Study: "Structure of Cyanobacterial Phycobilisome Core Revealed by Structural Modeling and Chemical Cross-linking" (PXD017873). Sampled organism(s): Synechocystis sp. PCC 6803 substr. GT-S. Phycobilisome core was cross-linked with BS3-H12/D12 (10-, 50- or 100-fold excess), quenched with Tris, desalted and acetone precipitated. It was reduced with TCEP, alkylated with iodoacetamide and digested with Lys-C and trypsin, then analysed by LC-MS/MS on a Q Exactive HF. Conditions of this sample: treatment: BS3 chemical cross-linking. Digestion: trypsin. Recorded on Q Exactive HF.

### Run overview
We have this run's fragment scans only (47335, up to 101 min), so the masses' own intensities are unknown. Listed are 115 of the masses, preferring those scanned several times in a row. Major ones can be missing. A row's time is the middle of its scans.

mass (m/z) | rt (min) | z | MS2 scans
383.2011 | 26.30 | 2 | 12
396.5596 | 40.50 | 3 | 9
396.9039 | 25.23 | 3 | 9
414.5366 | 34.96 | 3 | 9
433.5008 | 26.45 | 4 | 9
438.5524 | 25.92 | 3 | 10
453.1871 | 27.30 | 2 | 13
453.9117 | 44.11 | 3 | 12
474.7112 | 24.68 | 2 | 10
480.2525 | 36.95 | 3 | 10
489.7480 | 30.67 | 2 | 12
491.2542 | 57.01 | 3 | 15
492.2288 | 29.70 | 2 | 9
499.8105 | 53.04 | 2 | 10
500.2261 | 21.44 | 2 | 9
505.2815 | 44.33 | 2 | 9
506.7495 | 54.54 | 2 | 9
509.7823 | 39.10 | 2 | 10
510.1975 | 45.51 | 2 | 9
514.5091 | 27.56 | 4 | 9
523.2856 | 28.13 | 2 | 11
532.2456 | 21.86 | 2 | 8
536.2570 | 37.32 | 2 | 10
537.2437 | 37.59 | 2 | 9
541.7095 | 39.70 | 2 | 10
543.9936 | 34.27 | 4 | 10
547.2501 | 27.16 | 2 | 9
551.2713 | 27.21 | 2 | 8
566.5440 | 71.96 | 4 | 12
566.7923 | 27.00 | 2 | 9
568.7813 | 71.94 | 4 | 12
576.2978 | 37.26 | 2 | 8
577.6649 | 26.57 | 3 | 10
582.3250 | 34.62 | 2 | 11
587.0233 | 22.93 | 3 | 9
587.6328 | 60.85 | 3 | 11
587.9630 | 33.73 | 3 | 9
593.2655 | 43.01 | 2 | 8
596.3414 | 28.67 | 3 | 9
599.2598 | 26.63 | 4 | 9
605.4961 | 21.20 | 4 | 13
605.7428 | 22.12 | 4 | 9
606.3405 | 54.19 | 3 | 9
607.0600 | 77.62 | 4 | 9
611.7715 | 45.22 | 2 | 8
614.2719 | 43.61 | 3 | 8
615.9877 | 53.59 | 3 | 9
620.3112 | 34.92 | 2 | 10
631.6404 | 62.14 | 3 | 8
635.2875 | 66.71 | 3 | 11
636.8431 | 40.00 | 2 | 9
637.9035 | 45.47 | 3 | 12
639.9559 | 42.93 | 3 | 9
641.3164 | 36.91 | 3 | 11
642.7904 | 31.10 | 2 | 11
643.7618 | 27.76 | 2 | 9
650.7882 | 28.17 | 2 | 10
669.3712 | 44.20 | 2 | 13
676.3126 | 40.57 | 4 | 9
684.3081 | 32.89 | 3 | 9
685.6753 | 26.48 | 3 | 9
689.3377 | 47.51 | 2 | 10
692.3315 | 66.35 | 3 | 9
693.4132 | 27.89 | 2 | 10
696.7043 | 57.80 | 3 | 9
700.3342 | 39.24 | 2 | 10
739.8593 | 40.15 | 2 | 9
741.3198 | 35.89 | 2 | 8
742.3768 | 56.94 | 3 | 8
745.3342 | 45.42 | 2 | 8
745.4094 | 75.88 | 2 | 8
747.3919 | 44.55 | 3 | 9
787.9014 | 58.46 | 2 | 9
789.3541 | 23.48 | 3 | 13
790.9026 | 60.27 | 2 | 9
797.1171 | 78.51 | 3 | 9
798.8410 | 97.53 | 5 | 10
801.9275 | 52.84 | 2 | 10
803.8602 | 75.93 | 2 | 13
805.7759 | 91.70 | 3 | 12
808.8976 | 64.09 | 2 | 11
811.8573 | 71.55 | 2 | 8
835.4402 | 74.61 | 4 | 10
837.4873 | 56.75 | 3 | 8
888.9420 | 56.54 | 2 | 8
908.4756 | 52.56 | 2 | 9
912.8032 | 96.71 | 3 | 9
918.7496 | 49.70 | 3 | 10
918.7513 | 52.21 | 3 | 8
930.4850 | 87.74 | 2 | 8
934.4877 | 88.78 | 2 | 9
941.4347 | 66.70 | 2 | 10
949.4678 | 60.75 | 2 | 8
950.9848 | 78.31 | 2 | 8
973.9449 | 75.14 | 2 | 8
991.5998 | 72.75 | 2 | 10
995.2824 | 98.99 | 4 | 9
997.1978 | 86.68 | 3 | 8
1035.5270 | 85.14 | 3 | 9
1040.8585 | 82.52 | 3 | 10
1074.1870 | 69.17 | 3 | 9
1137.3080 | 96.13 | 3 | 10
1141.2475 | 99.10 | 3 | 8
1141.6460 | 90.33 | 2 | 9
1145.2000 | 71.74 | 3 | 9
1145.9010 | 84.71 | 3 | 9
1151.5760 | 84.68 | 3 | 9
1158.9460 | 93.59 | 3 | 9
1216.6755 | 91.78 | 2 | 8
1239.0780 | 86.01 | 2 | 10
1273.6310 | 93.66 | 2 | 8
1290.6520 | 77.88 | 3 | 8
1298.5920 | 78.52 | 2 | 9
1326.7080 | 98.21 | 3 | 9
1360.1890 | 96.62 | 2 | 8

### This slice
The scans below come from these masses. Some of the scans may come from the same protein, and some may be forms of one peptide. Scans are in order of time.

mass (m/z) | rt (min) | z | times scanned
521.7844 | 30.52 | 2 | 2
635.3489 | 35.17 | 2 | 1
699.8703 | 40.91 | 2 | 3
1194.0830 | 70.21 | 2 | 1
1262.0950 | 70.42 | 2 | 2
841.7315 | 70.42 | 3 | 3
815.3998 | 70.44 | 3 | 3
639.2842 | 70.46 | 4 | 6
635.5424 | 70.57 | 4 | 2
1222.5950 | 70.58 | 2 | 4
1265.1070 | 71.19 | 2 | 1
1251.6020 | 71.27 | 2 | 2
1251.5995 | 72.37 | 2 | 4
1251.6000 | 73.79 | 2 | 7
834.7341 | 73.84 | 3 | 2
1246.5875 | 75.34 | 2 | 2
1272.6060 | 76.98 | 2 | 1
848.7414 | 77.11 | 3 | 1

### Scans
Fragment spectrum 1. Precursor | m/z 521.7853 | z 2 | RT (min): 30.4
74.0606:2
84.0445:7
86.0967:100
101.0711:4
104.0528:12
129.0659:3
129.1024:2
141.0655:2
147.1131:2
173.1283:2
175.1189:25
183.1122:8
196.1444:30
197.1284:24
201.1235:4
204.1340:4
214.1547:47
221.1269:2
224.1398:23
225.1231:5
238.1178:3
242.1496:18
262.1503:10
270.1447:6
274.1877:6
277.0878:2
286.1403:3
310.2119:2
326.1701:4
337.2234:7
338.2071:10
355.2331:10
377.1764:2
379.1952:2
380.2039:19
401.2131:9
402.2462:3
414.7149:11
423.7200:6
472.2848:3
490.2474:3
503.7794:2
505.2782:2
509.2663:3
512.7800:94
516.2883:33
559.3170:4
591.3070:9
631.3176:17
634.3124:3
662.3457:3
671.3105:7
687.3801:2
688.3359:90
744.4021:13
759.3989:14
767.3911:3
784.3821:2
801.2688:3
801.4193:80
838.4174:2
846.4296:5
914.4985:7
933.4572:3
Best candidate: QLLGDNQVR
Match probability: 0.99
Other contenders: none
Source protein: ATP synthase subunit beta (atpD, P26527)
Fragment annotation:
84.0445	immonium Q-NH3
86.0967	immonium L/I
101.0711	a1
175.1189	y1
214.1547	a2
224.1398	b2-H2O
225.1231	b2-NH3
242.1496	b2
274.1877	y2
286.1403	int LGD
337.2234	b3-H2O
338.2071	b3-NH3
355.2331	b3
401.2131	y7++
402.2462	y3
509.2663	b5-H2O
512.7800	p-H2O++
516.2883	y4
631.3176	y5
671.3105	y6-NH3
688.3359	y6
801.4193	y7
914.4985	y8

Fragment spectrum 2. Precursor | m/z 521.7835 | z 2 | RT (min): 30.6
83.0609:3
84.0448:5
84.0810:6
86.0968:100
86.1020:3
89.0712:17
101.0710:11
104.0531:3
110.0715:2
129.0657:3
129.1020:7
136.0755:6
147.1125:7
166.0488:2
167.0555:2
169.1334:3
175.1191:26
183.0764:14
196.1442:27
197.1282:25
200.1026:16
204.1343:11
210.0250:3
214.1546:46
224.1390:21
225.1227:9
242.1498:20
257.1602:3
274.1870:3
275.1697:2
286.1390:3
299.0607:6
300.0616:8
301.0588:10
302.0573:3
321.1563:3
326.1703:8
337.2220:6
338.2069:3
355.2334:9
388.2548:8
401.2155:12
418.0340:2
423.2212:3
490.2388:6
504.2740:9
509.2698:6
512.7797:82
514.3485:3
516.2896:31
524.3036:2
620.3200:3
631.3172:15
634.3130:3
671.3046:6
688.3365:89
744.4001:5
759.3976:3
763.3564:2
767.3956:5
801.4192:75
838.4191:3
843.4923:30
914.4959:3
The same precursor as scan 1 and at about the same time. Shared peaks include scan 1's y1, y2, y4, y5, y6, y7, y7++ and y8.
Best candidate: QLLGDNQVR
Match probability: 0.99
Other contenders: none
Source protein: ATP synthase subunit beta (atpD, P26527)
Fragment annotation:
84.0448	immonium Q-NH3
86.0968	immonium L/I
101.0710	a1
175.1191	y1
214.1546	a2
224.1390	b2-H2O
225.1227	b2-NH3
242.1498	b2
257.1602	y2-NH3
274.1870	y2
286.1390	int LGD
337.2220	b3-H2O
338.2069	b3-NH3
355.2334	b3
401.2155	y7++
509.2698	b5-H2O
512.7797	p-H2O++
516.2896	y4
631.3172	y5
671.3046	y6-NH3
688.3365	y6
801.4192	y7
914.4959	y8

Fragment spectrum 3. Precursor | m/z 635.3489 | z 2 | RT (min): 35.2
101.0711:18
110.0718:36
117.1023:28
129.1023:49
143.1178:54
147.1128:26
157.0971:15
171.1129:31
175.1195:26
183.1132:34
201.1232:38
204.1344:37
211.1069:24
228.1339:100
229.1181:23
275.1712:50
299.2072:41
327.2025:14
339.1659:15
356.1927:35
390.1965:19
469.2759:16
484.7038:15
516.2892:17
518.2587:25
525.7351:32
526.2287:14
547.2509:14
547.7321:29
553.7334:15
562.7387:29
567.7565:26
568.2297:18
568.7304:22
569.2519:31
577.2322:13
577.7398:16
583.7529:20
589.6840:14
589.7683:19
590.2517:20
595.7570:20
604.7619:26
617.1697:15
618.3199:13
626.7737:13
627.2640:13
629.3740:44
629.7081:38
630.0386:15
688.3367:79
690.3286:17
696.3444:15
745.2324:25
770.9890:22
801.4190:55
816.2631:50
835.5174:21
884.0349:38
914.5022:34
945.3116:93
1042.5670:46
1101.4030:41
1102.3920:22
Compared with scan 1, this peptide measures about 227.13 Da heavier. Shared peaks include that scan's y1, y4, y6, y7 and y8. Moved by the same mass: scan 1's b2 to 469.2759 (b4 here).
Best candidate: VQQLLGDNQVR
Match probability: 0.99
Other contenders: none
Source protein: ATP synthase subunit beta (atpD, P26527)
Fragment annotation:
101.0711	immonium Q
175.1195	y1
211.1069	b2-NH3
228.1339	b2
339.1659	b3-NH3
356.1927	b3
469.2759	b4
516.2892	y4
688.3367	y6
801.4190	y7
914.5022	y8
1042.5670	y9

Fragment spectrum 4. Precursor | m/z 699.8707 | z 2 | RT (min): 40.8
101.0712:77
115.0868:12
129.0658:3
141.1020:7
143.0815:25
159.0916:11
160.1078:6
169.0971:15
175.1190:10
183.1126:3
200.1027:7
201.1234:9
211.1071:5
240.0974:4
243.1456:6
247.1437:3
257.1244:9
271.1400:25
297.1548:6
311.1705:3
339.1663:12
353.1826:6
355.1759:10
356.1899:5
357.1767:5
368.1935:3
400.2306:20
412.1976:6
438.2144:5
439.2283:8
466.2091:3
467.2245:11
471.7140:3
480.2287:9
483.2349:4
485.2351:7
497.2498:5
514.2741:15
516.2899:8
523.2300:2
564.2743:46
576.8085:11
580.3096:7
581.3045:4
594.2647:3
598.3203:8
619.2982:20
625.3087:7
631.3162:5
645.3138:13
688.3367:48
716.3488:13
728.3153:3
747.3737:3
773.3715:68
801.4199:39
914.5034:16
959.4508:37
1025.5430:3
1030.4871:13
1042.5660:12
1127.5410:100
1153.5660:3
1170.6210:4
Compared with scan 3, this peptide measures about 129.04 Da heavier. Shared peaks include that scan's y1, y4, y6, y7, y8 and y9. Shifted by that mass: scan 3's b2 to 357.1767 (b3 here), b3 to 485.2351 (b4 here), b4 to 598.3203 (b5 here).
Best candidate: EVQQLLGDNQVR
Match probability: 0.99
Other contenders: none
Source protein: ATP synthase subunit beta (atpD, P26527)
Fragment annotation:
101.0712	immonium Q
175.1190	y1
201.1234	a2
211.1071	b2-H2O
339.1663	b3-H2O
356.1899	int VQQ
357.1767	b3
467.2245	b4-H2O
485.2351	b4
516.2899	y4
576.8085	y10-H2O++
580.3096	b5-H2O
598.3203	b5
631.3162	y5
688.3367	y6
801.4199	y7
914.5034	y8
1025.5430	y9-NH3
1042.5660	y9
1170.6210	y10

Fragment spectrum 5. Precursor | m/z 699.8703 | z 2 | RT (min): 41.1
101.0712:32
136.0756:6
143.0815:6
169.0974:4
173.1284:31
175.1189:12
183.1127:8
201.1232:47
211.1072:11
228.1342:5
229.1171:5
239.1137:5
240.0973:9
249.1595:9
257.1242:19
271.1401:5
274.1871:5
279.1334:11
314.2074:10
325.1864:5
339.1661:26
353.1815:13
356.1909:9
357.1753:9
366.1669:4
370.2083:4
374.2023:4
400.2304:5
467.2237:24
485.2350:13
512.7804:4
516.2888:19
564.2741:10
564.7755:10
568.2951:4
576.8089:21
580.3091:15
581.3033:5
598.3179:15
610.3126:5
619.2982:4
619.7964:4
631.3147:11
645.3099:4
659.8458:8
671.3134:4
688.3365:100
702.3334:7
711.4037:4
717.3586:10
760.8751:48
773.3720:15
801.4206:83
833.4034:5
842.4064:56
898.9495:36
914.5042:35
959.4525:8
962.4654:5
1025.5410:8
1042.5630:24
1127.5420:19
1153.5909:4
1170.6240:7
Same precursor as scan 4 and at about the same time. The peaks in common include that scan's y1, y4, y5, y6, y7, y8, y9 and y10.
Best candidate: EVQQLLGDNQVR
Match probability: 0.99
Other contenders: none
Source protein: ATP synthase subunit beta (atpD, P26527)
Fragment annotation:
101.0712	immonium Q
175.1189	y1
201.1232	a2
211.1072	b2-H2O
228.1342	int VQ
229.1171	b2
257.1242	int QQ
274.1871	y2
339.1661	b3-H2O
356.1909	int VQQ
357.1753	b3
370.2083	int QQL
467.2237	b4-H2O
485.2350	b4
512.7804	y9-H2O++
516.2888	y4
576.8089	y10-H2O++
580.3091	b5-H2O
598.3179	b5
631.3147	y5
671.3134	y6-NH3
688.3365	y6
711.4037	b6
801.4206	y7
914.5042	y8
1025.5410	y9-NH3
1042.5630	y9
1153.5909	y10-NH3
1170.6240	y10

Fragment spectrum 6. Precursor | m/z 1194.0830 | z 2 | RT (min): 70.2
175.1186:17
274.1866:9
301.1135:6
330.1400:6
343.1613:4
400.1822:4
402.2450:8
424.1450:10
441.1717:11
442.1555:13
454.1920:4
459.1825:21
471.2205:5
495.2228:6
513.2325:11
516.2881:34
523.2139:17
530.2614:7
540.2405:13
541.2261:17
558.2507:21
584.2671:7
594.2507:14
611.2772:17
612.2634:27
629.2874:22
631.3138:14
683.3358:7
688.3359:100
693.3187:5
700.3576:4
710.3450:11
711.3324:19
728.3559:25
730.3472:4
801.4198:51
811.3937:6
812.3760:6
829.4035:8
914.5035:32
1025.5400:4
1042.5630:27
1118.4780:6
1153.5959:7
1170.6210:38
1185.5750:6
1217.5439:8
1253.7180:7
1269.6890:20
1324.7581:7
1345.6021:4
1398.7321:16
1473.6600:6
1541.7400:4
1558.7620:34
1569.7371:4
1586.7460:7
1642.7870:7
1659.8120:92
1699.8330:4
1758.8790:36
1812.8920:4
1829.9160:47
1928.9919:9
Relative to scan 4, this peptide measures about 988.42 Da heavier. Recurring here: scan 4's y1, y4, y5, y6, y7, y8, y9 and y10. Moved by the same mass: that scan's b3 to 1345.6021 (b13 here), b4 to 1473.6600 (b14 here), b5 to 1586.7460 (b15 here).
Best candidate: SAGNEVAVTC[+57.0215]EVQQLLGDNQVR
Match probability: 0.99
Other contenders: none
Source protein: ATP synthase subunit beta (atpD, P26527)
Fragment annotation:
175.1186	y1
274.1866	y2
301.1135	int GNE
330.1400	b4
343.1613	int NEV
400.1822	int GNEV
402.2450	y3
441.1717	b5-H2O
442.1555	b5-NH3
459.1825	b5
516.2881	y4
540.2405	b6-H2O
541.2261	b6-NH3
558.2507	b6
611.2772	b7-H2O
612.2634	b7-NH3
629.2874	b7
631.3138	y5
688.3359	y6
700.3576	a8
710.3450	b8-H2O
711.3324	b8-NH3
728.3559	b8
801.4198	y7
811.3937	b9-H2O
812.3760	b9-NH3
829.4035	b9
914.5035	y8
1025.5400	y9-NH3
1042.5630	y9
1118.4780	b11
1153.5959	y10-NH3
1170.6210	y10
1185.5750	p-NH3++
1217.5439	b12
1269.6890	y11
1345.6021	b13
1398.7321	y12
1473.6600	b14
1541.7400	y13-NH3
1558.7620	y13
1586.7460	b15
1642.7870	y14-NH3
1659.8120	y14
1699.8330	b16
1758.8790	y15
1812.8920	y16-NH3
1829.9160	y16
1928.9919	y17

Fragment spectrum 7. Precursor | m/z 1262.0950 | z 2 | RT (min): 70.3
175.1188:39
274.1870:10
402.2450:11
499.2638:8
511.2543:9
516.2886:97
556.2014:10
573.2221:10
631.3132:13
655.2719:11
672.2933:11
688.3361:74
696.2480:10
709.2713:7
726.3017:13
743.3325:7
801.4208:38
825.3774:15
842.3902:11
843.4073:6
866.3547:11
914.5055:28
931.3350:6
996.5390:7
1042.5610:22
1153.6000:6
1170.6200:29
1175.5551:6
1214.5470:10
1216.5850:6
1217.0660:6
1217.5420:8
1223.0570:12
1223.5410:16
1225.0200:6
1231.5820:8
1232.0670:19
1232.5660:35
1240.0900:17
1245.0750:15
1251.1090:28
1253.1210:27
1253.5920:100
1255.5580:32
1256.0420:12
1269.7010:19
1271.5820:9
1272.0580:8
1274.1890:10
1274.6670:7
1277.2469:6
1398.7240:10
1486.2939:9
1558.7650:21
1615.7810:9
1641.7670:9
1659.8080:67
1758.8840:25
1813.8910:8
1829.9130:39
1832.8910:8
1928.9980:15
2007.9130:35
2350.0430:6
Compared with scan 6, the neutral mass is about 136.02 Da heavier. The peaks in common include that scan's y10, y11, y12, y13, y14, y15, y16 and y17.
Best candidate: NSAGNEVAVTC[+57.0215]EVQQLLGDNQVR with a sodium ion in place of a proton (+21.982 Da) (unlocalised)
Match probability: 0.90
Other contenders: none
Source protein: ATP synthase subunit beta (atpD, P26527)
Fragment annotation:
175.1188	y1
274.1870	y2
402.2450	y3
499.2638	y4-NH3
516.2886	y4
631.3132	y5
688.3361	y6
801.4208	y7
914.5055	y8
1042.5610	y9
1153.6000	y10-NH3
1170.6200	y10
1253.5920	p-NH3++
1269.7010	y11
1398.7240	y12
1558.7650	y13
1659.8080	y14
1758.8840	y15
1829.9130	y16
1928.9980	y17
2007.9130	b19

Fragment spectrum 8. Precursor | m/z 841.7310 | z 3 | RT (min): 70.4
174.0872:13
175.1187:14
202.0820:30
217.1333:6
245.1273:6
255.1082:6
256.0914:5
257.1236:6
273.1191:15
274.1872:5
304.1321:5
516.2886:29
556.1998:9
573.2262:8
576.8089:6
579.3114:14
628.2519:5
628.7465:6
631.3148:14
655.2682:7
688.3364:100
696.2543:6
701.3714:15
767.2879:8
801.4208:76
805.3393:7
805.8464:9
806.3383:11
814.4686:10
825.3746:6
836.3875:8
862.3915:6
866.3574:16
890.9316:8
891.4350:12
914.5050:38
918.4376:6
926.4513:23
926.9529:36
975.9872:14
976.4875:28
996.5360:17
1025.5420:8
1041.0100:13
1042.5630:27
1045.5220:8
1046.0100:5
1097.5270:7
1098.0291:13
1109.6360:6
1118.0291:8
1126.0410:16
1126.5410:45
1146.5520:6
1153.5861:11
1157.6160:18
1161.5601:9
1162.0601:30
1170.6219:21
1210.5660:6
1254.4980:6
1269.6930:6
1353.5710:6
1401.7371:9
The same neutral mass as scan 7, at another charge and at about the same time. A modification may sit on another residue here, which would move the fragments between the two sites. Recurring here: that scan's y4, y5, y6, y7, y8, y9, y10 and y11.
Best candidate: NSAGNEVAVTC[+57.0215]EVQQLLGDNQVR with a sodium ion in place of a proton (+21.982 Da) (unlocalised)
Match probability: 0.90
Other contenders: none
Source protein: ATP synthase subunit beta (atpD, P26527)
Fragment annotation:
174.0872	a2
175.1187	y1
202.0820	b2
245.1273	a3
255.1082	b3-H2O
256.0914	b3-NH3
257.1236	int QQ
273.1191	b3
274.1872	y2
516.2886	y4
556.1998	b6-NH3
573.2262	b6
576.8089	y10-H2O++
631.3148	y5
655.2682	b7-NH3
688.3364	y6
801.4208	y7
825.3746	b9-NH3
890.9316	y15++
891.4350	y15++ isotope
914.5050	y8
926.4513	y16++
926.9529	y16++ isotope
975.9872	y17++
976.4875	y17++ isotope
1025.5420	y9-NH3
1042.5630	y9
1097.5270	y19++
1098.0291	y19++ isotope
1126.0410	y20++
1153.5861	y10-NH3
1161.5601	y21++
1170.6219	y10
1254.4980	b12
1269.6930	y11
1353.5710	b13

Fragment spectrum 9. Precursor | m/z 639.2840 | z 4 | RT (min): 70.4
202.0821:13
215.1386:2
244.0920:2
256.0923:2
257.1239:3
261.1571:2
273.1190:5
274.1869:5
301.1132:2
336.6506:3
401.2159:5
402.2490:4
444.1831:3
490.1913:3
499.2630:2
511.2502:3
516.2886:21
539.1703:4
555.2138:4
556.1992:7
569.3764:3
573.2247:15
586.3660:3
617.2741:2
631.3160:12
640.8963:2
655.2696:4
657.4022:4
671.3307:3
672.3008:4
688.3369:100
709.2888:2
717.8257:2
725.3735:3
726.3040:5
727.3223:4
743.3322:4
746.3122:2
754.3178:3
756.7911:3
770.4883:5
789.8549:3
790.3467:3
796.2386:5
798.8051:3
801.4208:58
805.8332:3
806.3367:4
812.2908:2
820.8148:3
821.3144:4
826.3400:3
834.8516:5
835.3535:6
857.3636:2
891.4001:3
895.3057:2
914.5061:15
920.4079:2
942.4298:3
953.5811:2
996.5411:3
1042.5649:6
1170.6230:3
Compared with scan 7, this peptide measures about 30.93 Da heavier. The peaks in common include that scan's y3, y4, y5, y6, y7, y8, y9 and y10.
Best candidate: NSAGNEVAVTC[+57.0215]EVQQLLGDNQVR plus an iron(III) ion in place of three protons (+52.911 Da), site not determined
Match probability: 0.90
Other contenders: none
Source protein: ATP synthase subunit beta (atpD, P26527)
Fragment annotation:
202.0821	b2
244.0920	int NE
256.0923	b3-NH3
257.1239	int QQ
273.1190	b3
274.1869	y2
301.1132	int GNE
401.2159	y7++
402.2490	y3
444.1831	b5
499.2630	y4-NH3
516.2886	y4
555.2138	b6-H2O
556.1992	b6-NH3
573.2247	b6
631.3160	y5
655.2696	b7-NH3
672.3008	b7
688.3369	y6
726.3040	b8-NH3
743.3322	b8
801.4208	y7
806.3367	y13++
914.5061	y8
1042.5649	y9
1170.6230	y10

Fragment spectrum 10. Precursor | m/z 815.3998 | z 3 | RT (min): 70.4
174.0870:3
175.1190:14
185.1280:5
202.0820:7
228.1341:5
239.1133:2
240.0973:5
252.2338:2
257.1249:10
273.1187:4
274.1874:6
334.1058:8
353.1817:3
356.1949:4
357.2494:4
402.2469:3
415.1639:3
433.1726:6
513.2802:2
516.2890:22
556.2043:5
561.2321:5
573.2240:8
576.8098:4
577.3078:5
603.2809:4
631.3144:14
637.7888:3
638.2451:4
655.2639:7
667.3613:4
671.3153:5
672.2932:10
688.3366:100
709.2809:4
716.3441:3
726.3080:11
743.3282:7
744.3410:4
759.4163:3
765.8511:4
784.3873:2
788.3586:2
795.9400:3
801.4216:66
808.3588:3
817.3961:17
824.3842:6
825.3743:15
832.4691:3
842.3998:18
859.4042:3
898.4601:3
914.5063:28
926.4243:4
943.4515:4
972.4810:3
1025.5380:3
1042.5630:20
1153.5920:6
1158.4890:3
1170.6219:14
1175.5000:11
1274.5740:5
Compared with scan 6, this peptide measures about 57.03 Da heavier. Recurring here: that scan's y3, y4, y5, y6, y7, y8, y9 and y10. Shifted by that mass: scan 6's b11 to 1175.5000 (b12 here), b12 to 1274.5740 (b13 here).
Best candidate: NSAGNEVAVTCEVQQLLGDNQVR
Match probability: 0.99
Other contenders: none
Source protein: ATP synthase subunit beta (atpD, P26527)
Fragment annotation:
174.0870	a2
175.1190	y1
202.0820	b2
228.1341	int VQ
257.1249	int QQ
273.1187	b3
274.1874	y2
334.1058	int TCE
356.1949	int VQQ
402.2469	y3
433.1726	int VTCE
516.2890	y4
556.2043	b6-NH3
573.2240	b6
576.8098	y10-H2O++
577.3078	y10-H2O++ isotope
631.3144	y5
655.2639	b7-NH3
671.3153	y6-NH3
672.2932	b7
688.3366	y6
726.3080	b8-NH3
743.3282	b8
784.3873	y7-NH3
801.4216	y7
824.3842	b9-H2O
825.3743	b9-NH3
842.3998	b9
914.5063	y8
926.4243	b10-NH3
943.4515	b10
1025.5380	y9-NH3
1042.5630	y9
1153.5920	y10-NH3
1170.6219	y10
1175.5000	b12
1274.5740	b13

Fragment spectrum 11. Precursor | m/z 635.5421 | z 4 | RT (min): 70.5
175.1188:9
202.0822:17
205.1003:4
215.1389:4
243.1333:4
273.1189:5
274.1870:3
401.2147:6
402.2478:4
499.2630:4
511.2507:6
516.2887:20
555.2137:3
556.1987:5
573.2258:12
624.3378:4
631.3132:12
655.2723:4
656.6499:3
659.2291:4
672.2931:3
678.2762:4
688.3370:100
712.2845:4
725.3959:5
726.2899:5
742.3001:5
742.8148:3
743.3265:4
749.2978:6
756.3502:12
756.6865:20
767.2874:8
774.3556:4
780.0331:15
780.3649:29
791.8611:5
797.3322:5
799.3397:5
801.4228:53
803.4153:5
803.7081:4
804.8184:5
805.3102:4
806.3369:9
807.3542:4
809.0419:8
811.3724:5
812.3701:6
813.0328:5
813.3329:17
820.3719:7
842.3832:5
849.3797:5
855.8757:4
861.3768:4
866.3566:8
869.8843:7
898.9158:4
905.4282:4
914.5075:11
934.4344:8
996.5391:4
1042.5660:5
Compared with scan 10, the neutral mass is about 94.96 Da heavier. Recurring here: scan 10's y2, y3, y4, y5, y6, y7, y8 and y9.
Best candidate: NSAGNEVAVTC[+57.0215]EVQQLLGDNQVR and a calcium ion in place of two protons (+37.947 Da), position not fixed by the fragments
Match probability: 0.90
Other contenders: none
Source protein: ATP synthase subunit beta (atpD, P26527)
Fragment annotation:
175.1188	y1
202.0822	b2
273.1189	b3
274.1870	y2
401.2147	y7++
402.2478	y3
499.2630	y4-NH3
516.2887	y4
555.2137	b6-H2O
556.1987	b6-NH3
573.2258	b6
631.3132	y5
655.2723	b7-NH3
672.2931	b7
688.3370	y6
743.3265	b8
801.4228	y7
849.3797	y14++
898.9158	y15++
914.5075	y8
934.4344	y16++
1042.5660	y9

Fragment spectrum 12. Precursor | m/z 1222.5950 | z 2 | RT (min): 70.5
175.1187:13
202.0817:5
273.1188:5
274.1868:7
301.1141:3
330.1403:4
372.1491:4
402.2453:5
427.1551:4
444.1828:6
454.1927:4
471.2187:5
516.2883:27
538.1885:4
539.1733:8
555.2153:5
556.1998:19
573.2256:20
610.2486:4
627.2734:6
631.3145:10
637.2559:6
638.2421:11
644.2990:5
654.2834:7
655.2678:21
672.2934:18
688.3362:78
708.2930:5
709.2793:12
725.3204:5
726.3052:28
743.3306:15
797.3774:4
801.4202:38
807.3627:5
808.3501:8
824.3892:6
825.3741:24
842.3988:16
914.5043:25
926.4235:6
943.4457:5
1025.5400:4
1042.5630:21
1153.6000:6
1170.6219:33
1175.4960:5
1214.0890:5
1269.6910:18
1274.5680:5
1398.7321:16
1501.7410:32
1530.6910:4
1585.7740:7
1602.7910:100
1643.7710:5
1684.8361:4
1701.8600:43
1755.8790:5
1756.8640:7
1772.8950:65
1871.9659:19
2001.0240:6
The same neutral mass as scan 10, at another charge and at about the same time. Recurring here: scan 10's y3, y4, y5, y6, y7, y8, y9 and y10.
Best candidate: NSAGNEVAVTCEVQQLLGDNQVR
Match probability: 0.99
Other contenders: none
Source protein: ATP synthase subunit beta (atpD, P26527)
Fragment annotation:
175.1187	y1
202.0817	b2
273.1188	b3
274.1868	y2
301.1141	int GNE
330.1403	b4
372.1491	int AGNE
402.2453	y3
427.1551	b5-NH3
444.1828	b5
516.2883	y4
555.2153	b6-H2O
556.1998	b6-NH3
573.2256	b6
631.3145	y5
644.2990	a7
654.2834	b7-H2O
655.2678	b7-NH3
672.2934	b7
688.3362	y6
725.3204	b8-H2O
726.3052	b8-NH3
743.3306	b8
801.4202	y7
824.3892	b9-H2O
825.3741	b9-NH3
842.3988	b9
914.5043	y8
926.4235	b10-NH3
943.4457	b10
1025.5400	y9-NH3
1042.5630	y9
1153.6000	y10-NH3
1170.6219	y10
1175.4960	b12
1214.0890	p-NH3++
1269.6910	y11
1274.5680	b13
1398.7321	y12
1501.7410	y13
1530.6910	b15
1585.7740	y14-NH3
1602.7910	y14
1643.7710	b16
1684.8361	y15-NH3
1701.8600	y15
1755.8790	y16-NH3
1756.8640	b17
1772.8950	y16
1871.9659	y17

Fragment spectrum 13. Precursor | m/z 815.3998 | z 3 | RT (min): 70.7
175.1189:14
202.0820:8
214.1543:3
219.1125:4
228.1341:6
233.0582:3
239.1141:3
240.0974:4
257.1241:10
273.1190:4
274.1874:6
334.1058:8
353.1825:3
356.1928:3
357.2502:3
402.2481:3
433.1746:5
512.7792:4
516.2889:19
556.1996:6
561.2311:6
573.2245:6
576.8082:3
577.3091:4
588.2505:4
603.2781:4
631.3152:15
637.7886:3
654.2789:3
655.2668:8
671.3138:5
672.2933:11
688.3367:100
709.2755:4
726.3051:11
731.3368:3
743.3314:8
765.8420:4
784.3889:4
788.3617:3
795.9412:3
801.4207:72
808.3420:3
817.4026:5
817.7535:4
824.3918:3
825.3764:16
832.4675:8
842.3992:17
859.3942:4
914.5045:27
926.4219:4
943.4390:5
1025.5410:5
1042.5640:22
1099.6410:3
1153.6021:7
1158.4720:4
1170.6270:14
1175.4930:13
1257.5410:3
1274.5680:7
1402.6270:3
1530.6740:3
Same precursor as scan 10 and at about the same time. Recurring here: that scan's y3, y4, y5, y6, y7, y8, y9 and y10.
Best candidate: NSAGNEVAVTCEVQQLLGDNQVR
Match probability: 0.99
Other contenders: none
Source protein: ATP synthase subunit beta (atpD, P26527)
Fragment annotation:
175.1189	y1
202.0820	b2
228.1341	int VQ
233.0582	int CE
257.1241	int QQ
273.1190	b3
274.1874	y2
334.1058	int TCE
356.1928	int VQQ
402.2481	y3
433.1746	int VTCE
512.7792	y9-H2O++
516.2889	y4
556.1996	b6-NH3
573.2245	b6
576.8082	y10-H2O++
577.3091	y10-H2O++ isotope
631.3152	y5
654.2789	b7-H2O
655.2668	b7-NH3
671.3138	y6-NH3
672.2933	b7
688.3367	y6
726.3051	b8-NH3
743.3314	b8
784.3889	y7-NH3
801.4207	y7
824.3918	b9-H2O
825.3764	b9-NH3
842.3992	b9
914.5045	y8
926.4219	b10-NH3
943.4390	b10
1025.5410	y9-NH3
1042.5640	y9
1153.6021	y10-NH3
1158.4720	b12-NH3
1170.6270	y10
1175.4930	b12
1257.5410	b13-NH3
1274.5680	b13
1402.6270	b14
1530.6740	b15

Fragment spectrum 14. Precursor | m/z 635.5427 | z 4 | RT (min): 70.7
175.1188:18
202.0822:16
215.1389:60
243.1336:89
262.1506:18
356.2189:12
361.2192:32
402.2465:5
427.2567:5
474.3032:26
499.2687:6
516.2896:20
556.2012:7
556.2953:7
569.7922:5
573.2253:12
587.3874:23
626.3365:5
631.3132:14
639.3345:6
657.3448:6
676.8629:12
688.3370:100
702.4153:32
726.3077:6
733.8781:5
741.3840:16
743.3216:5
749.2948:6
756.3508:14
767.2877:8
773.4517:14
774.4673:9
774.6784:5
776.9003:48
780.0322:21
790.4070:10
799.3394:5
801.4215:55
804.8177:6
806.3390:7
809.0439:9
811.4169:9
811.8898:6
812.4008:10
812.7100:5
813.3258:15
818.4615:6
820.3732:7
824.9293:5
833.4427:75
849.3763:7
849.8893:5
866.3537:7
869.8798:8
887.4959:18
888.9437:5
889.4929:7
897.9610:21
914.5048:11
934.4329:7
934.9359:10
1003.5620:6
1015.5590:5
Same precursor as scan 11 and at about the same time. The peaks in common include scan 11's y3, y4, y5, y6, y7, y8, y14++ and y16++.
Best candidate: NSAGNEVAVTC[+57.0215]EVQQLLGDNQVR, carrying a calcium ion in place of two protons (+37.947 Da) at an undetermined site
Match probability: 0.90
Other contenders: none
Source protein: ATP synthase subunit beta (atpD, P26527)
Fragment annotation:
175.1188	y1
202.0822	b2
402.2465	y3
516.2896	y4
556.2012	b6-NH3
573.2253	b6
626.3365	y11-H2O++
631.3132	y5
688.3370	y6
726.3077	b8-NH3
801.4215	y7
849.3763	y14++
914.5048	y8
934.4329	y16++
934.9359	y16++ isotope

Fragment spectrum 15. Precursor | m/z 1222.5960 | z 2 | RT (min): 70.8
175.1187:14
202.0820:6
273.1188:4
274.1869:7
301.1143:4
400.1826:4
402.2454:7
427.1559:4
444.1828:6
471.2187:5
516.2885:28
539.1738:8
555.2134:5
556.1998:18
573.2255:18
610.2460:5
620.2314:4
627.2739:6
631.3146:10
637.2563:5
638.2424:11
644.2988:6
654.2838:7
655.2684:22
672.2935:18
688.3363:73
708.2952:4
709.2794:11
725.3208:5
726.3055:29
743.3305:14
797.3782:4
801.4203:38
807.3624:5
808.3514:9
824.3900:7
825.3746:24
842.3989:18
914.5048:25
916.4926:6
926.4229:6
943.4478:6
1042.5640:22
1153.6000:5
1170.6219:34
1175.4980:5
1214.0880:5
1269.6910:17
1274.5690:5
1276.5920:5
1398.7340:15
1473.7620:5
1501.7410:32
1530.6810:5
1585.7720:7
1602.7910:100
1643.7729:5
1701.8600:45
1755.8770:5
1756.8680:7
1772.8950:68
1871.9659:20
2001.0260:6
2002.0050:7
Same neutral mass as scan 10, in a different charge state and at about the same time. Recurring here: that scan's y3, y4, y5, y6, y7, y8, y9 and y10.
Best candidate: NSAGNEVAVTCEVQQLLGDNQVR
Match probability: 0.99
Other contenders: none
Source protein: ATP synthase subunit beta (atpD, P26527)
Fragment annotation:
175.1187	y1
202.0820	b2
273.1188	b3
274.1869	y2
301.1143	int GNE
400.1826	int GNEV
402.2454	y3
427.1559	b5-NH3
444.1828	b5
516.2885	y4
555.2134	b6-H2O
556.1998	b6-NH3
573.2255	b6
631.3146	y5
644.2988	a7
654.2838	b7-H2O
655.2684	b7-NH3
672.2935	b7
688.3363	y6
725.3208	b8-H2O
726.3055	b8-NH3
743.3305	b8
801.4203	y7
824.3900	b9-H2O
825.3746	b9-NH3
842.3989	b9
914.5048	y8
926.4229	b10-NH3
943.4478	b10
1042.5640	y9
1153.6000	y10-NH3
1170.6219	y10
1175.4980	b12
1214.0880	p-NH3++
1269.6910	y11
1274.5690	b13
1398.7340	y12
1501.7410	y13
1530.6810	b15
1585.7720	y14-NH3
1602.7910	y14
1643.7729	b16
1701.8600	y15
1755.8770	y16-NH3
1756.8680	y16-NH3 isotope
1772.8950	y16
1871.9659	y17

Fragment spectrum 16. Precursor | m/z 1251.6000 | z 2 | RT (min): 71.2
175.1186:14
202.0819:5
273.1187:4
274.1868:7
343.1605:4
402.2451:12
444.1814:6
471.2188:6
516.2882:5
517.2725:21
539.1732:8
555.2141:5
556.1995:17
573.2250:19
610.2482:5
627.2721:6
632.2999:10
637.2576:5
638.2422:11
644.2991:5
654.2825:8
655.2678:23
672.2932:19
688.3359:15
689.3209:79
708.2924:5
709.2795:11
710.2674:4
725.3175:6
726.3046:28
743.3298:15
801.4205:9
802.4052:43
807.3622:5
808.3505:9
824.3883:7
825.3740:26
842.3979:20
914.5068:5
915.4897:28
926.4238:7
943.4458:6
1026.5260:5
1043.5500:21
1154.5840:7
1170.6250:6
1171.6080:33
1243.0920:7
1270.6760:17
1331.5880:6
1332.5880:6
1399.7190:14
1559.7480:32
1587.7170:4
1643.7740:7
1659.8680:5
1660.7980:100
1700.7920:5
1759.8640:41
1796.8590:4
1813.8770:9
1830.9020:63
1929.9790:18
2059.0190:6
Compared with scan 10, this peptide measures about 58.01 Da heavier. Recurring here: that scan's b6, b7, b8, b9, b10, y1, y2 and y3. Shifted by that mass: that scan's y5 to 689.3209 (y6 here).
Best candidate: NSAGNEVAVTC[+57.0215]EVQQLLGDN[+0.9840]QVR
Match probability: 0.95
Other contenders: none
Source protein: ATP synthase subunit beta (atpD, P26527)
Fragment annotation:
175.1186	y1
202.0819	b2
273.1187	b3
274.1868	y2
343.1605	int NEV
402.2451	y3
444.1814	b5
517.2725	y4
555.2141	b6-H2O
556.1995	b6-NH3
573.2250	b6
632.2999	y5
644.2991	a7
654.2825	b7-H2O
655.2678	b7-NH3
672.2932	b7
689.3209	y6
725.3175	b8-H2O
726.3046	b8-NH3
743.3298	b8
802.4052	y7
824.3883	b9-H2O
825.3740	b9-NH3
842.3979	b9
915.4897	y8
926.4238	b10-NH3
943.4458	b10
1026.5260	y9-NH3
1043.5500	y9
1154.5840	y10-NH3
1171.6080	y10
1243.0920	p-NH3++
1270.6760	y11
1331.5880	b13
1332.5880	b13 isotope
1399.7190	y12
1559.7480	y13
1587.7170	b15
1643.7740	y14-NH3
1660.7980	y14
1700.7920	b16
1759.8640	y15
1796.8590	b17-NH3
1813.8770	b17
1830.9020	y16
1929.9790	y17
2059.0190	y18

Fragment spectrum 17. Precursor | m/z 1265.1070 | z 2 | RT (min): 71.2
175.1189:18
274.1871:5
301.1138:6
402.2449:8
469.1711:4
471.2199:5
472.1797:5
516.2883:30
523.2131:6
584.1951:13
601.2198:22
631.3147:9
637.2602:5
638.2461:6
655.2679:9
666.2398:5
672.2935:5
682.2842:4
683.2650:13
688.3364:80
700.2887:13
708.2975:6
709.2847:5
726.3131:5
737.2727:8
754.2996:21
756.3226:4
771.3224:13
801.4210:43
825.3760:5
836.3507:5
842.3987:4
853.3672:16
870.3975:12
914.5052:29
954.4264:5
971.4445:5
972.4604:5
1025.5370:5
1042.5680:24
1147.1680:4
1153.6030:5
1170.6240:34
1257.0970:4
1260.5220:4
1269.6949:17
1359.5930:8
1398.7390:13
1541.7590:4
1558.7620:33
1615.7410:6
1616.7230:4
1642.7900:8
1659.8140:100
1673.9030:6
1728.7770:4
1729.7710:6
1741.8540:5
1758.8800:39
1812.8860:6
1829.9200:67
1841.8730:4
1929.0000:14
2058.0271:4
Against scan 10, the neutral mass is about 85.02 Da heavier. The peaks in common include scan 10's y3, y4, y5, y6, y7, y8, y9 and y10. Shifted by that mass: that scan's b12 to 1260.5220, b13 to 1359.5930.
Best candidate: NS[+27.9949]AGNEVAVTC[+57.0215]EVQQLLGDNQVR
Match probability: 0.85
Other contenders: none
Source protein: ATP synthase subunit beta (atpD, P26527)
Fragment annotation:
175.1189	y1
274.1871	y2
301.1138	b3
402.2449	y3
472.1797	b5
516.2883	y4
584.1951	b6-NH3
601.2198	b6
631.3147	y5
672.2935	a7
682.2842	b7-H2O
683.2650	b7-NH3
688.3364	y6
700.2887	b7
754.2996	b8-NH3
771.3224	b8
801.4210	y7
842.3987	a9
853.3672	b9-NH3
870.3975	b9
914.5052	y8
954.4264	b10-NH3
971.4445	b10
1025.5370	y9-NH3
1042.5680	y9
1153.6030	y10-NH3
1170.6240	y10
1260.5220	b12
1269.6949	y11
1359.5930	b13
1398.7390	y12
1558.7620	y13
1642.7900	y14-NH3
1659.8140	y14
1728.7770	b16
1729.7710	b16 isotope
1741.8540	y15-NH3
1758.8800	y15
1812.8860	y16-NH3
1829.9200	y16
1841.8730	b17
1929.0000	y17
2058.0271	y18

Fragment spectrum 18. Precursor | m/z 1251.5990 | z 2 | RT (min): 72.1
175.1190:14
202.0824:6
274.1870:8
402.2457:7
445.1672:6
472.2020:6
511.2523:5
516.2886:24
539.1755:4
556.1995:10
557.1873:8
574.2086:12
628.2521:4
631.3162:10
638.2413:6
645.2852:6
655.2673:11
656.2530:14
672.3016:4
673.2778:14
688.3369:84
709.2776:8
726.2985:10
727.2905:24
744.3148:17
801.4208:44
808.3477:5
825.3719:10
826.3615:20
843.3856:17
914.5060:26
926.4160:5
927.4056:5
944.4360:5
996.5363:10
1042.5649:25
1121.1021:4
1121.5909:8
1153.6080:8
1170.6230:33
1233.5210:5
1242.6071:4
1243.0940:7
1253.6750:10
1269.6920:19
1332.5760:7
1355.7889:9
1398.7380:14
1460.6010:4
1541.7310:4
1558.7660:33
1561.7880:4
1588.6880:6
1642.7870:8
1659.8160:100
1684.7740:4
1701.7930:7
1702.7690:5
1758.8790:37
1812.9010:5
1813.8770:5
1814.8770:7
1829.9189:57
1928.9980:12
Same precursor as scan 16. A modification may sit on another residue here, which would move the fragments between the two sites. Recurring here: that scan's b2, y1, y2 and y3.
Best candidate: NSAGN[+0.9840]EVAVTC[+57.0215]EVQQLLGDNQVR
Match probability: 0.90
Other contenders: none
Source protein: ATP synthase subunit beta (atpD, P26527)
Fragment annotation:
175.1190	y1
202.0824	b2
274.1870	y2
402.2457	y3
445.1672	b5
516.2886	y4
556.1995	b6-H2O
557.1873	b6-NH3
574.2086	b6
631.3162	y5
645.2852	a7
655.2673	b7-H2O
656.2530	b7-NH3
673.2778	b7
688.3369	y6
726.2985	b8-H2O
727.2905	b8-NH3
744.3148	b8
801.4208	y7
825.3719	b9-H2O
826.3615	b9-NH3
843.3856	b9
914.5060	y8
926.4160	b10-H2O
927.4056	b10-NH3
944.4360	b10
1042.5649	y9
1170.6230	y10
1243.0940	p-NH3++
1269.6920	y11
1332.5760	b13
1398.7380	y12
1541.7310	y13-NH3
1558.7660	y13
1588.6880	b15
1642.7870	y14-NH3
1659.8160	y14
1758.8790	y15
1812.9010	y16-NH3
1829.9189	y16
1928.9980	y17

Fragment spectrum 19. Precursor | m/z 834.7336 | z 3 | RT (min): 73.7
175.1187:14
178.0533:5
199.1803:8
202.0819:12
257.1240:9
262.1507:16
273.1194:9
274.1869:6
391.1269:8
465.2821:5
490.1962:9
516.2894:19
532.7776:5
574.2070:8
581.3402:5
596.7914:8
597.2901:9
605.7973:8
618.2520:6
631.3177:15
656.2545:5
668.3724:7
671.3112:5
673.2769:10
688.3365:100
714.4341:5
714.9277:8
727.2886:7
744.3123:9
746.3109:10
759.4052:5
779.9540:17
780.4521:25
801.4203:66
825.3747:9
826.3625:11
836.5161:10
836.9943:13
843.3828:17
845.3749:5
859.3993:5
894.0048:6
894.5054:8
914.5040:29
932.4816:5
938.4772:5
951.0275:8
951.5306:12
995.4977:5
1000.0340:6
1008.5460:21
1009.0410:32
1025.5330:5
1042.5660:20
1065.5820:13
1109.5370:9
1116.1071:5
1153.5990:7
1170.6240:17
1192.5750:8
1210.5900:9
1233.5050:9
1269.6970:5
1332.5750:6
Same neutral mass as scan 18, at another charge, but 2 min later. Recurring here: that scan's y4, y5, y6, y7, y8, y9, y10 and y11.
Best candidate: NSAGN[+0.9840]EVAVTC[+57.0215]EVQQLLGDNQVR
Match probability: 0.95
Other contenders: none
Source protein: ATP synthase subunit beta (atpD, P26527)
Fragment annotation:
175.1187	y1
202.0819	b2
257.1240	int QQ
273.1194	b3
274.1869	y2
391.1269	int TC[+57.0215]E
490.1962	int VTC[+57.0215]E
516.2894	y4
574.2070	b6
631.3177	y5
656.2545	b7-NH3
671.3112	y6-NH3
673.2769	b7
688.3365	y6
727.2886	b8-NH3
744.3123	b8
801.4203	y7
825.3747	b9-H2O
826.3625	b9-NH3
843.3828	b9
914.5040	y8
1025.5330	y9-NH3
1042.5660	y9
1153.5990	y10-NH3
1170.6240	y10
1233.5050	b12
1269.6970	y11
1332.5750	b13

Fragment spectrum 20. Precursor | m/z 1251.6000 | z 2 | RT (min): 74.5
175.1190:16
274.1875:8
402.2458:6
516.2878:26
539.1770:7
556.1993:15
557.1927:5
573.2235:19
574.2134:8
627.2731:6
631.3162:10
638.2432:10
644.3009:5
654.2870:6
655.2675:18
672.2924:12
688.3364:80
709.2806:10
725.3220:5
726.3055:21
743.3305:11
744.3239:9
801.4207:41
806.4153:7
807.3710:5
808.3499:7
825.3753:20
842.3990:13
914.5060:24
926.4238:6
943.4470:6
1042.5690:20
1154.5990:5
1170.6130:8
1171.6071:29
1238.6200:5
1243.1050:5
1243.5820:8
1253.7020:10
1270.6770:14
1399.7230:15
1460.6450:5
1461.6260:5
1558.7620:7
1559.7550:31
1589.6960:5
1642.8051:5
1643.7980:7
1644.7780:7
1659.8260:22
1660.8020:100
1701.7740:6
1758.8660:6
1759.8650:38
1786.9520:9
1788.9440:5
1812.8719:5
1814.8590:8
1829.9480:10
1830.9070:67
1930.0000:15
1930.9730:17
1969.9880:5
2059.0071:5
Same precursor as scan 16, but 3 min later. A modification may sit on another residue here, which would move the fragments between the two sites. Recurring here: scan 16's y10, y11, y12, y13, y14, y15, y16 and y18.
Best candidate: NSAGNEVAVTC[+57.0215]EVQ[+0.9840]QLLGDNQVR
Match probability: 0.95
Other contenders: none
Source protein: ATP synthase subunit beta (atpD, P26527)
Fragment annotation:
175.1190	y1
274.1875	y2
402.2458	y3
516.2878	y4
556.1993	b6-NH3
573.2235	b6
631.3162	y5
644.3009	a7
654.2870	b7-H2O
655.2675	b7-NH3
672.2924	b7
688.3364	y6
725.3220	b8-H2O
726.3055	b8-NH3
743.3305	b8
801.4207	y7
825.3753	b9-NH3
842.3990	b9
914.5060	y8
926.4238	b10-NH3
943.4470	b10
1042.5690	y9
1171.6071	y10
1270.6770	y11
1399.7230	y12
1460.6450	b14
1559.7550	y13
1660.8020	y14
1701.7740	b16
1759.8650	y15
1812.8719	y16-H2O
1814.8590	b17
1830.9070	y16
2059.0071	y18

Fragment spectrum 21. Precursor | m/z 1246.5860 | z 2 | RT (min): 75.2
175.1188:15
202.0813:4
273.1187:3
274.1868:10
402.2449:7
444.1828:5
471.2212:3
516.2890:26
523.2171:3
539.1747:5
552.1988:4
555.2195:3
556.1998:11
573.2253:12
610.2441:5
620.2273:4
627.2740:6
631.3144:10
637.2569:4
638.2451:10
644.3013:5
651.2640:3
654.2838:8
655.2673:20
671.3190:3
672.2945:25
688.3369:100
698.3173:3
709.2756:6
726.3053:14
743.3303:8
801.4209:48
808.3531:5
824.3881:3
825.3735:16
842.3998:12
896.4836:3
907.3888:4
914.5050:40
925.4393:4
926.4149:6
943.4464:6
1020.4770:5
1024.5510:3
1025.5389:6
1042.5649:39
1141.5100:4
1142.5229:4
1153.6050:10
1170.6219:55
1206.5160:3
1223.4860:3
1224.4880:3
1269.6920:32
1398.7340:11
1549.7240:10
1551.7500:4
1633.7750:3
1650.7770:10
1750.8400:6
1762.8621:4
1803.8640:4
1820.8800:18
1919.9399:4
Relative to scan 10, this peptide measures about 47.98 Da heavier. Shared peaks include scan 10's y3, y4, y5, y6, y7, y8, y9 and y10. Moved by the same mass: that scan's b12 to 1223.4860.
Best candidate: NSAGNEVAVTC[+47.9847]EVQQLLGDNQVR
Match probability: 0.90
Other contenders: none
Source protein: ATP synthase subunit beta (atpD, P26527)
Fragment annotation:
175.1188	y1
202.0813	b2
273.1187	b3
274.1868	y2
402.2449	y3
444.1828	b5
516.2890	y4
555.2195	b6-H2O
556.1998	b6-NH3
573.2253	b6
631.3144	y5
644.3013	a7
654.2838	b7-H2O
655.2673	b7-NH3
672.2945	b7
688.3369	y6
726.3053	b8-NH3
743.3303	b8
801.4209	y7
824.3881	b9-H2O
825.3735	b9-NH3
842.3998	b9
914.5050	y8
925.4393	b10-H2O
926.4149	b10-NH3
943.4464	b10
1024.5510	y9-H2O
1025.5389	y9-NH3
1042.5649	y9
1153.6050	y10-NH3
1170.6219	y10
1223.4860	b12
1224.4880	b12 isotope
1269.6920	y11
1398.7340	y12
1549.7240	y13
1650.7770	y14
1803.8640	y16-NH3
1820.8800	y16
1919.9399	y17

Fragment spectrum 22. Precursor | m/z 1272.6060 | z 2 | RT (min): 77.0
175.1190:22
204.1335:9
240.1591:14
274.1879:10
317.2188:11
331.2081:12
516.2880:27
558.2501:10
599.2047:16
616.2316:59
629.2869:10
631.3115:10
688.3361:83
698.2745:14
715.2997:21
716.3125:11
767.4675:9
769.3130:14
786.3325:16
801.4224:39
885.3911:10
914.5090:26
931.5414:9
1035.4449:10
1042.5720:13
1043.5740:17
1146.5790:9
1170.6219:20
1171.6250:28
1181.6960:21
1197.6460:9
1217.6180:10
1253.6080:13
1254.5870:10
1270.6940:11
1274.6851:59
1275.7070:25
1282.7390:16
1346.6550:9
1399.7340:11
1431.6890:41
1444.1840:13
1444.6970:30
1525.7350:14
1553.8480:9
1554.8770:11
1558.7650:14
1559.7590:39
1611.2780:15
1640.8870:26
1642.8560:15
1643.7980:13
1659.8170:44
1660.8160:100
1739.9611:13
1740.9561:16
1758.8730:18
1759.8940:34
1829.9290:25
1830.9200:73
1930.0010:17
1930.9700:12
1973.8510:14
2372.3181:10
Best candidate: not identified

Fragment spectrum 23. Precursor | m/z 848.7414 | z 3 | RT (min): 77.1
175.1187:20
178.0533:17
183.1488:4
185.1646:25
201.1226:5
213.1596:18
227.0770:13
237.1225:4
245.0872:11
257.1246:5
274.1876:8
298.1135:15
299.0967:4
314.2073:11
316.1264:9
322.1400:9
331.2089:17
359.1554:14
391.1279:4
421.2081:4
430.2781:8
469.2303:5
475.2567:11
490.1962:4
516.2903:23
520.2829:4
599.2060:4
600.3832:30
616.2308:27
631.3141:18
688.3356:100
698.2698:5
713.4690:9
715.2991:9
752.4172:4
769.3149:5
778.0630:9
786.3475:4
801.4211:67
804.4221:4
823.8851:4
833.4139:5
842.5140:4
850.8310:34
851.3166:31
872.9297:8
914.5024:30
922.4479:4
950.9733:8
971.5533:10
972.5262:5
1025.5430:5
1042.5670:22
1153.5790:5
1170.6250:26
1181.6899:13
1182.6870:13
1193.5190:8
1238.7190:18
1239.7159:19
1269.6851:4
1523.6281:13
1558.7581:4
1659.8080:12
Compared with scan 10, the neutral mass is about 100.02 Da heavier. Recurring here: scan 10's y2, y4, y5, y6, y7, y8, y9 and y10.
Best candidate: [+43.0058]-NSAGNEVAVTC[+57.0215]EVQQLLGDNQVR
Match probability: 0.80
Other contenders: none
Source protein: ATP synthase subunit beta (atpD, P26527), if the peptide is right
Fragment annotation:
175.1187	y1
201.1226	int VT
227.0770	b2-H2O
245.0872	b2
257.1246	int QQ
274.1876	y2
298.1135	b3-H2O
299.0967	b3-NH3
316.1264	b3
391.1279	int TC[+57.0215]E
490.1962	int VTC[+57.0215]E
516.2903	y4
599.2060	b6-NH3
616.2308	b6
631.3141	y5
688.3356	y6
698.2698	b7-NH3
715.2991	b7
769.3149	b8-NH3
801.4211	y7
914.5024	y8
1025.5430	y9-NH3
1042.5670	y9
1170.6250	y10
1269.6851	y11
1558.7581	y13
1659.8080	y14

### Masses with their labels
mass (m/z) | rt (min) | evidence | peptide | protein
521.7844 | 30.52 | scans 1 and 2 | QLLGDNQVR | atpD
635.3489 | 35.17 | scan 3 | VQQLLGDNQVR | atpD
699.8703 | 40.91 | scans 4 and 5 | EVQQLLGDNQVR | atpD
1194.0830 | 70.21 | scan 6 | SAGNEVAVTC[+57.0215]EVQQLLGDNQVR | atpD
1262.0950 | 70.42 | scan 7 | NSAGNEVAVTC[+57.0215]EVQQLLGDNQVR with a sodium ion in place of a proton (+21.982 Da) (unlocalised) | atpD
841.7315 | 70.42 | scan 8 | NSAGNEVAVTC[+57.0215]EVQQLLGDNQVR with a sodium ion in place of a proton (+21.982 Da); the site is not settled | atpD
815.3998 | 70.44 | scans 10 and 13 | NSAGNEVAVTCEVQQLLGDNQVR | atpD
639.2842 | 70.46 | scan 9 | NSAGNEVAVTC[+57.0215]EVQQLLGDNQVR, carrying an iron(III) ion in place of three protons (+52.911 Da) at an undetermined site | atpD
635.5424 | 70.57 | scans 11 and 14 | NSAGNEVAVTC[+57.0215]EVQQLLGDNQVR, carrying a calcium ion in place of two protons (+37.947 Da) at an undetermined site | atpD
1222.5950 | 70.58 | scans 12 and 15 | NSAGNEVAVTCEVQQLLGDNQVR | atpD
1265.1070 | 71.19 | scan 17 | NS[+27.9949]AGNEVAVTC[+57.0215]EVQQLLGDNQVR | atpD
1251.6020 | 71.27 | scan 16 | NSAGNEVAVTC[+57.0215]EVQQLLGDN[+0.9840]QVR | atpD
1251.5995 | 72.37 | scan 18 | NSAGN[+0.9840]EVAVTC[+57.0215]EVQQLLGDNQVR | atpD
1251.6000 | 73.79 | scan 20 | NSAGNEVAVTC[+57.0215]EVQ[+0.9840]QLLGDNQVR | atpD
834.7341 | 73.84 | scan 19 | NSAGN[+0.9840]EVAVTC[+57.0215]EVQQLLGDNQVR | atpD
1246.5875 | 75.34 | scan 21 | NSAGNEVAVTC[+47.9847]EVQQLLGDNQVR | atpD
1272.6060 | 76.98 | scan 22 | unknown | -
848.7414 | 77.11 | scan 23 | [+43.0058]-NSAGNEVAVTC[+57.0215]EVQQLLGDNQVR (uncertain) | atpD, if the peptide is right

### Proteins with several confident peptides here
- Scans 1, 2, 3, 4, 5, 6, 7, 8, 9, 10, 11, 12, 13, 14, 15, 16, 17, 18, 19, 20 and 21: 5 peptides of ATP synthase subunit beta (atpD, P26527). These scans cover residues 43-65 of its 483 residues. Scan 23 may belong here too.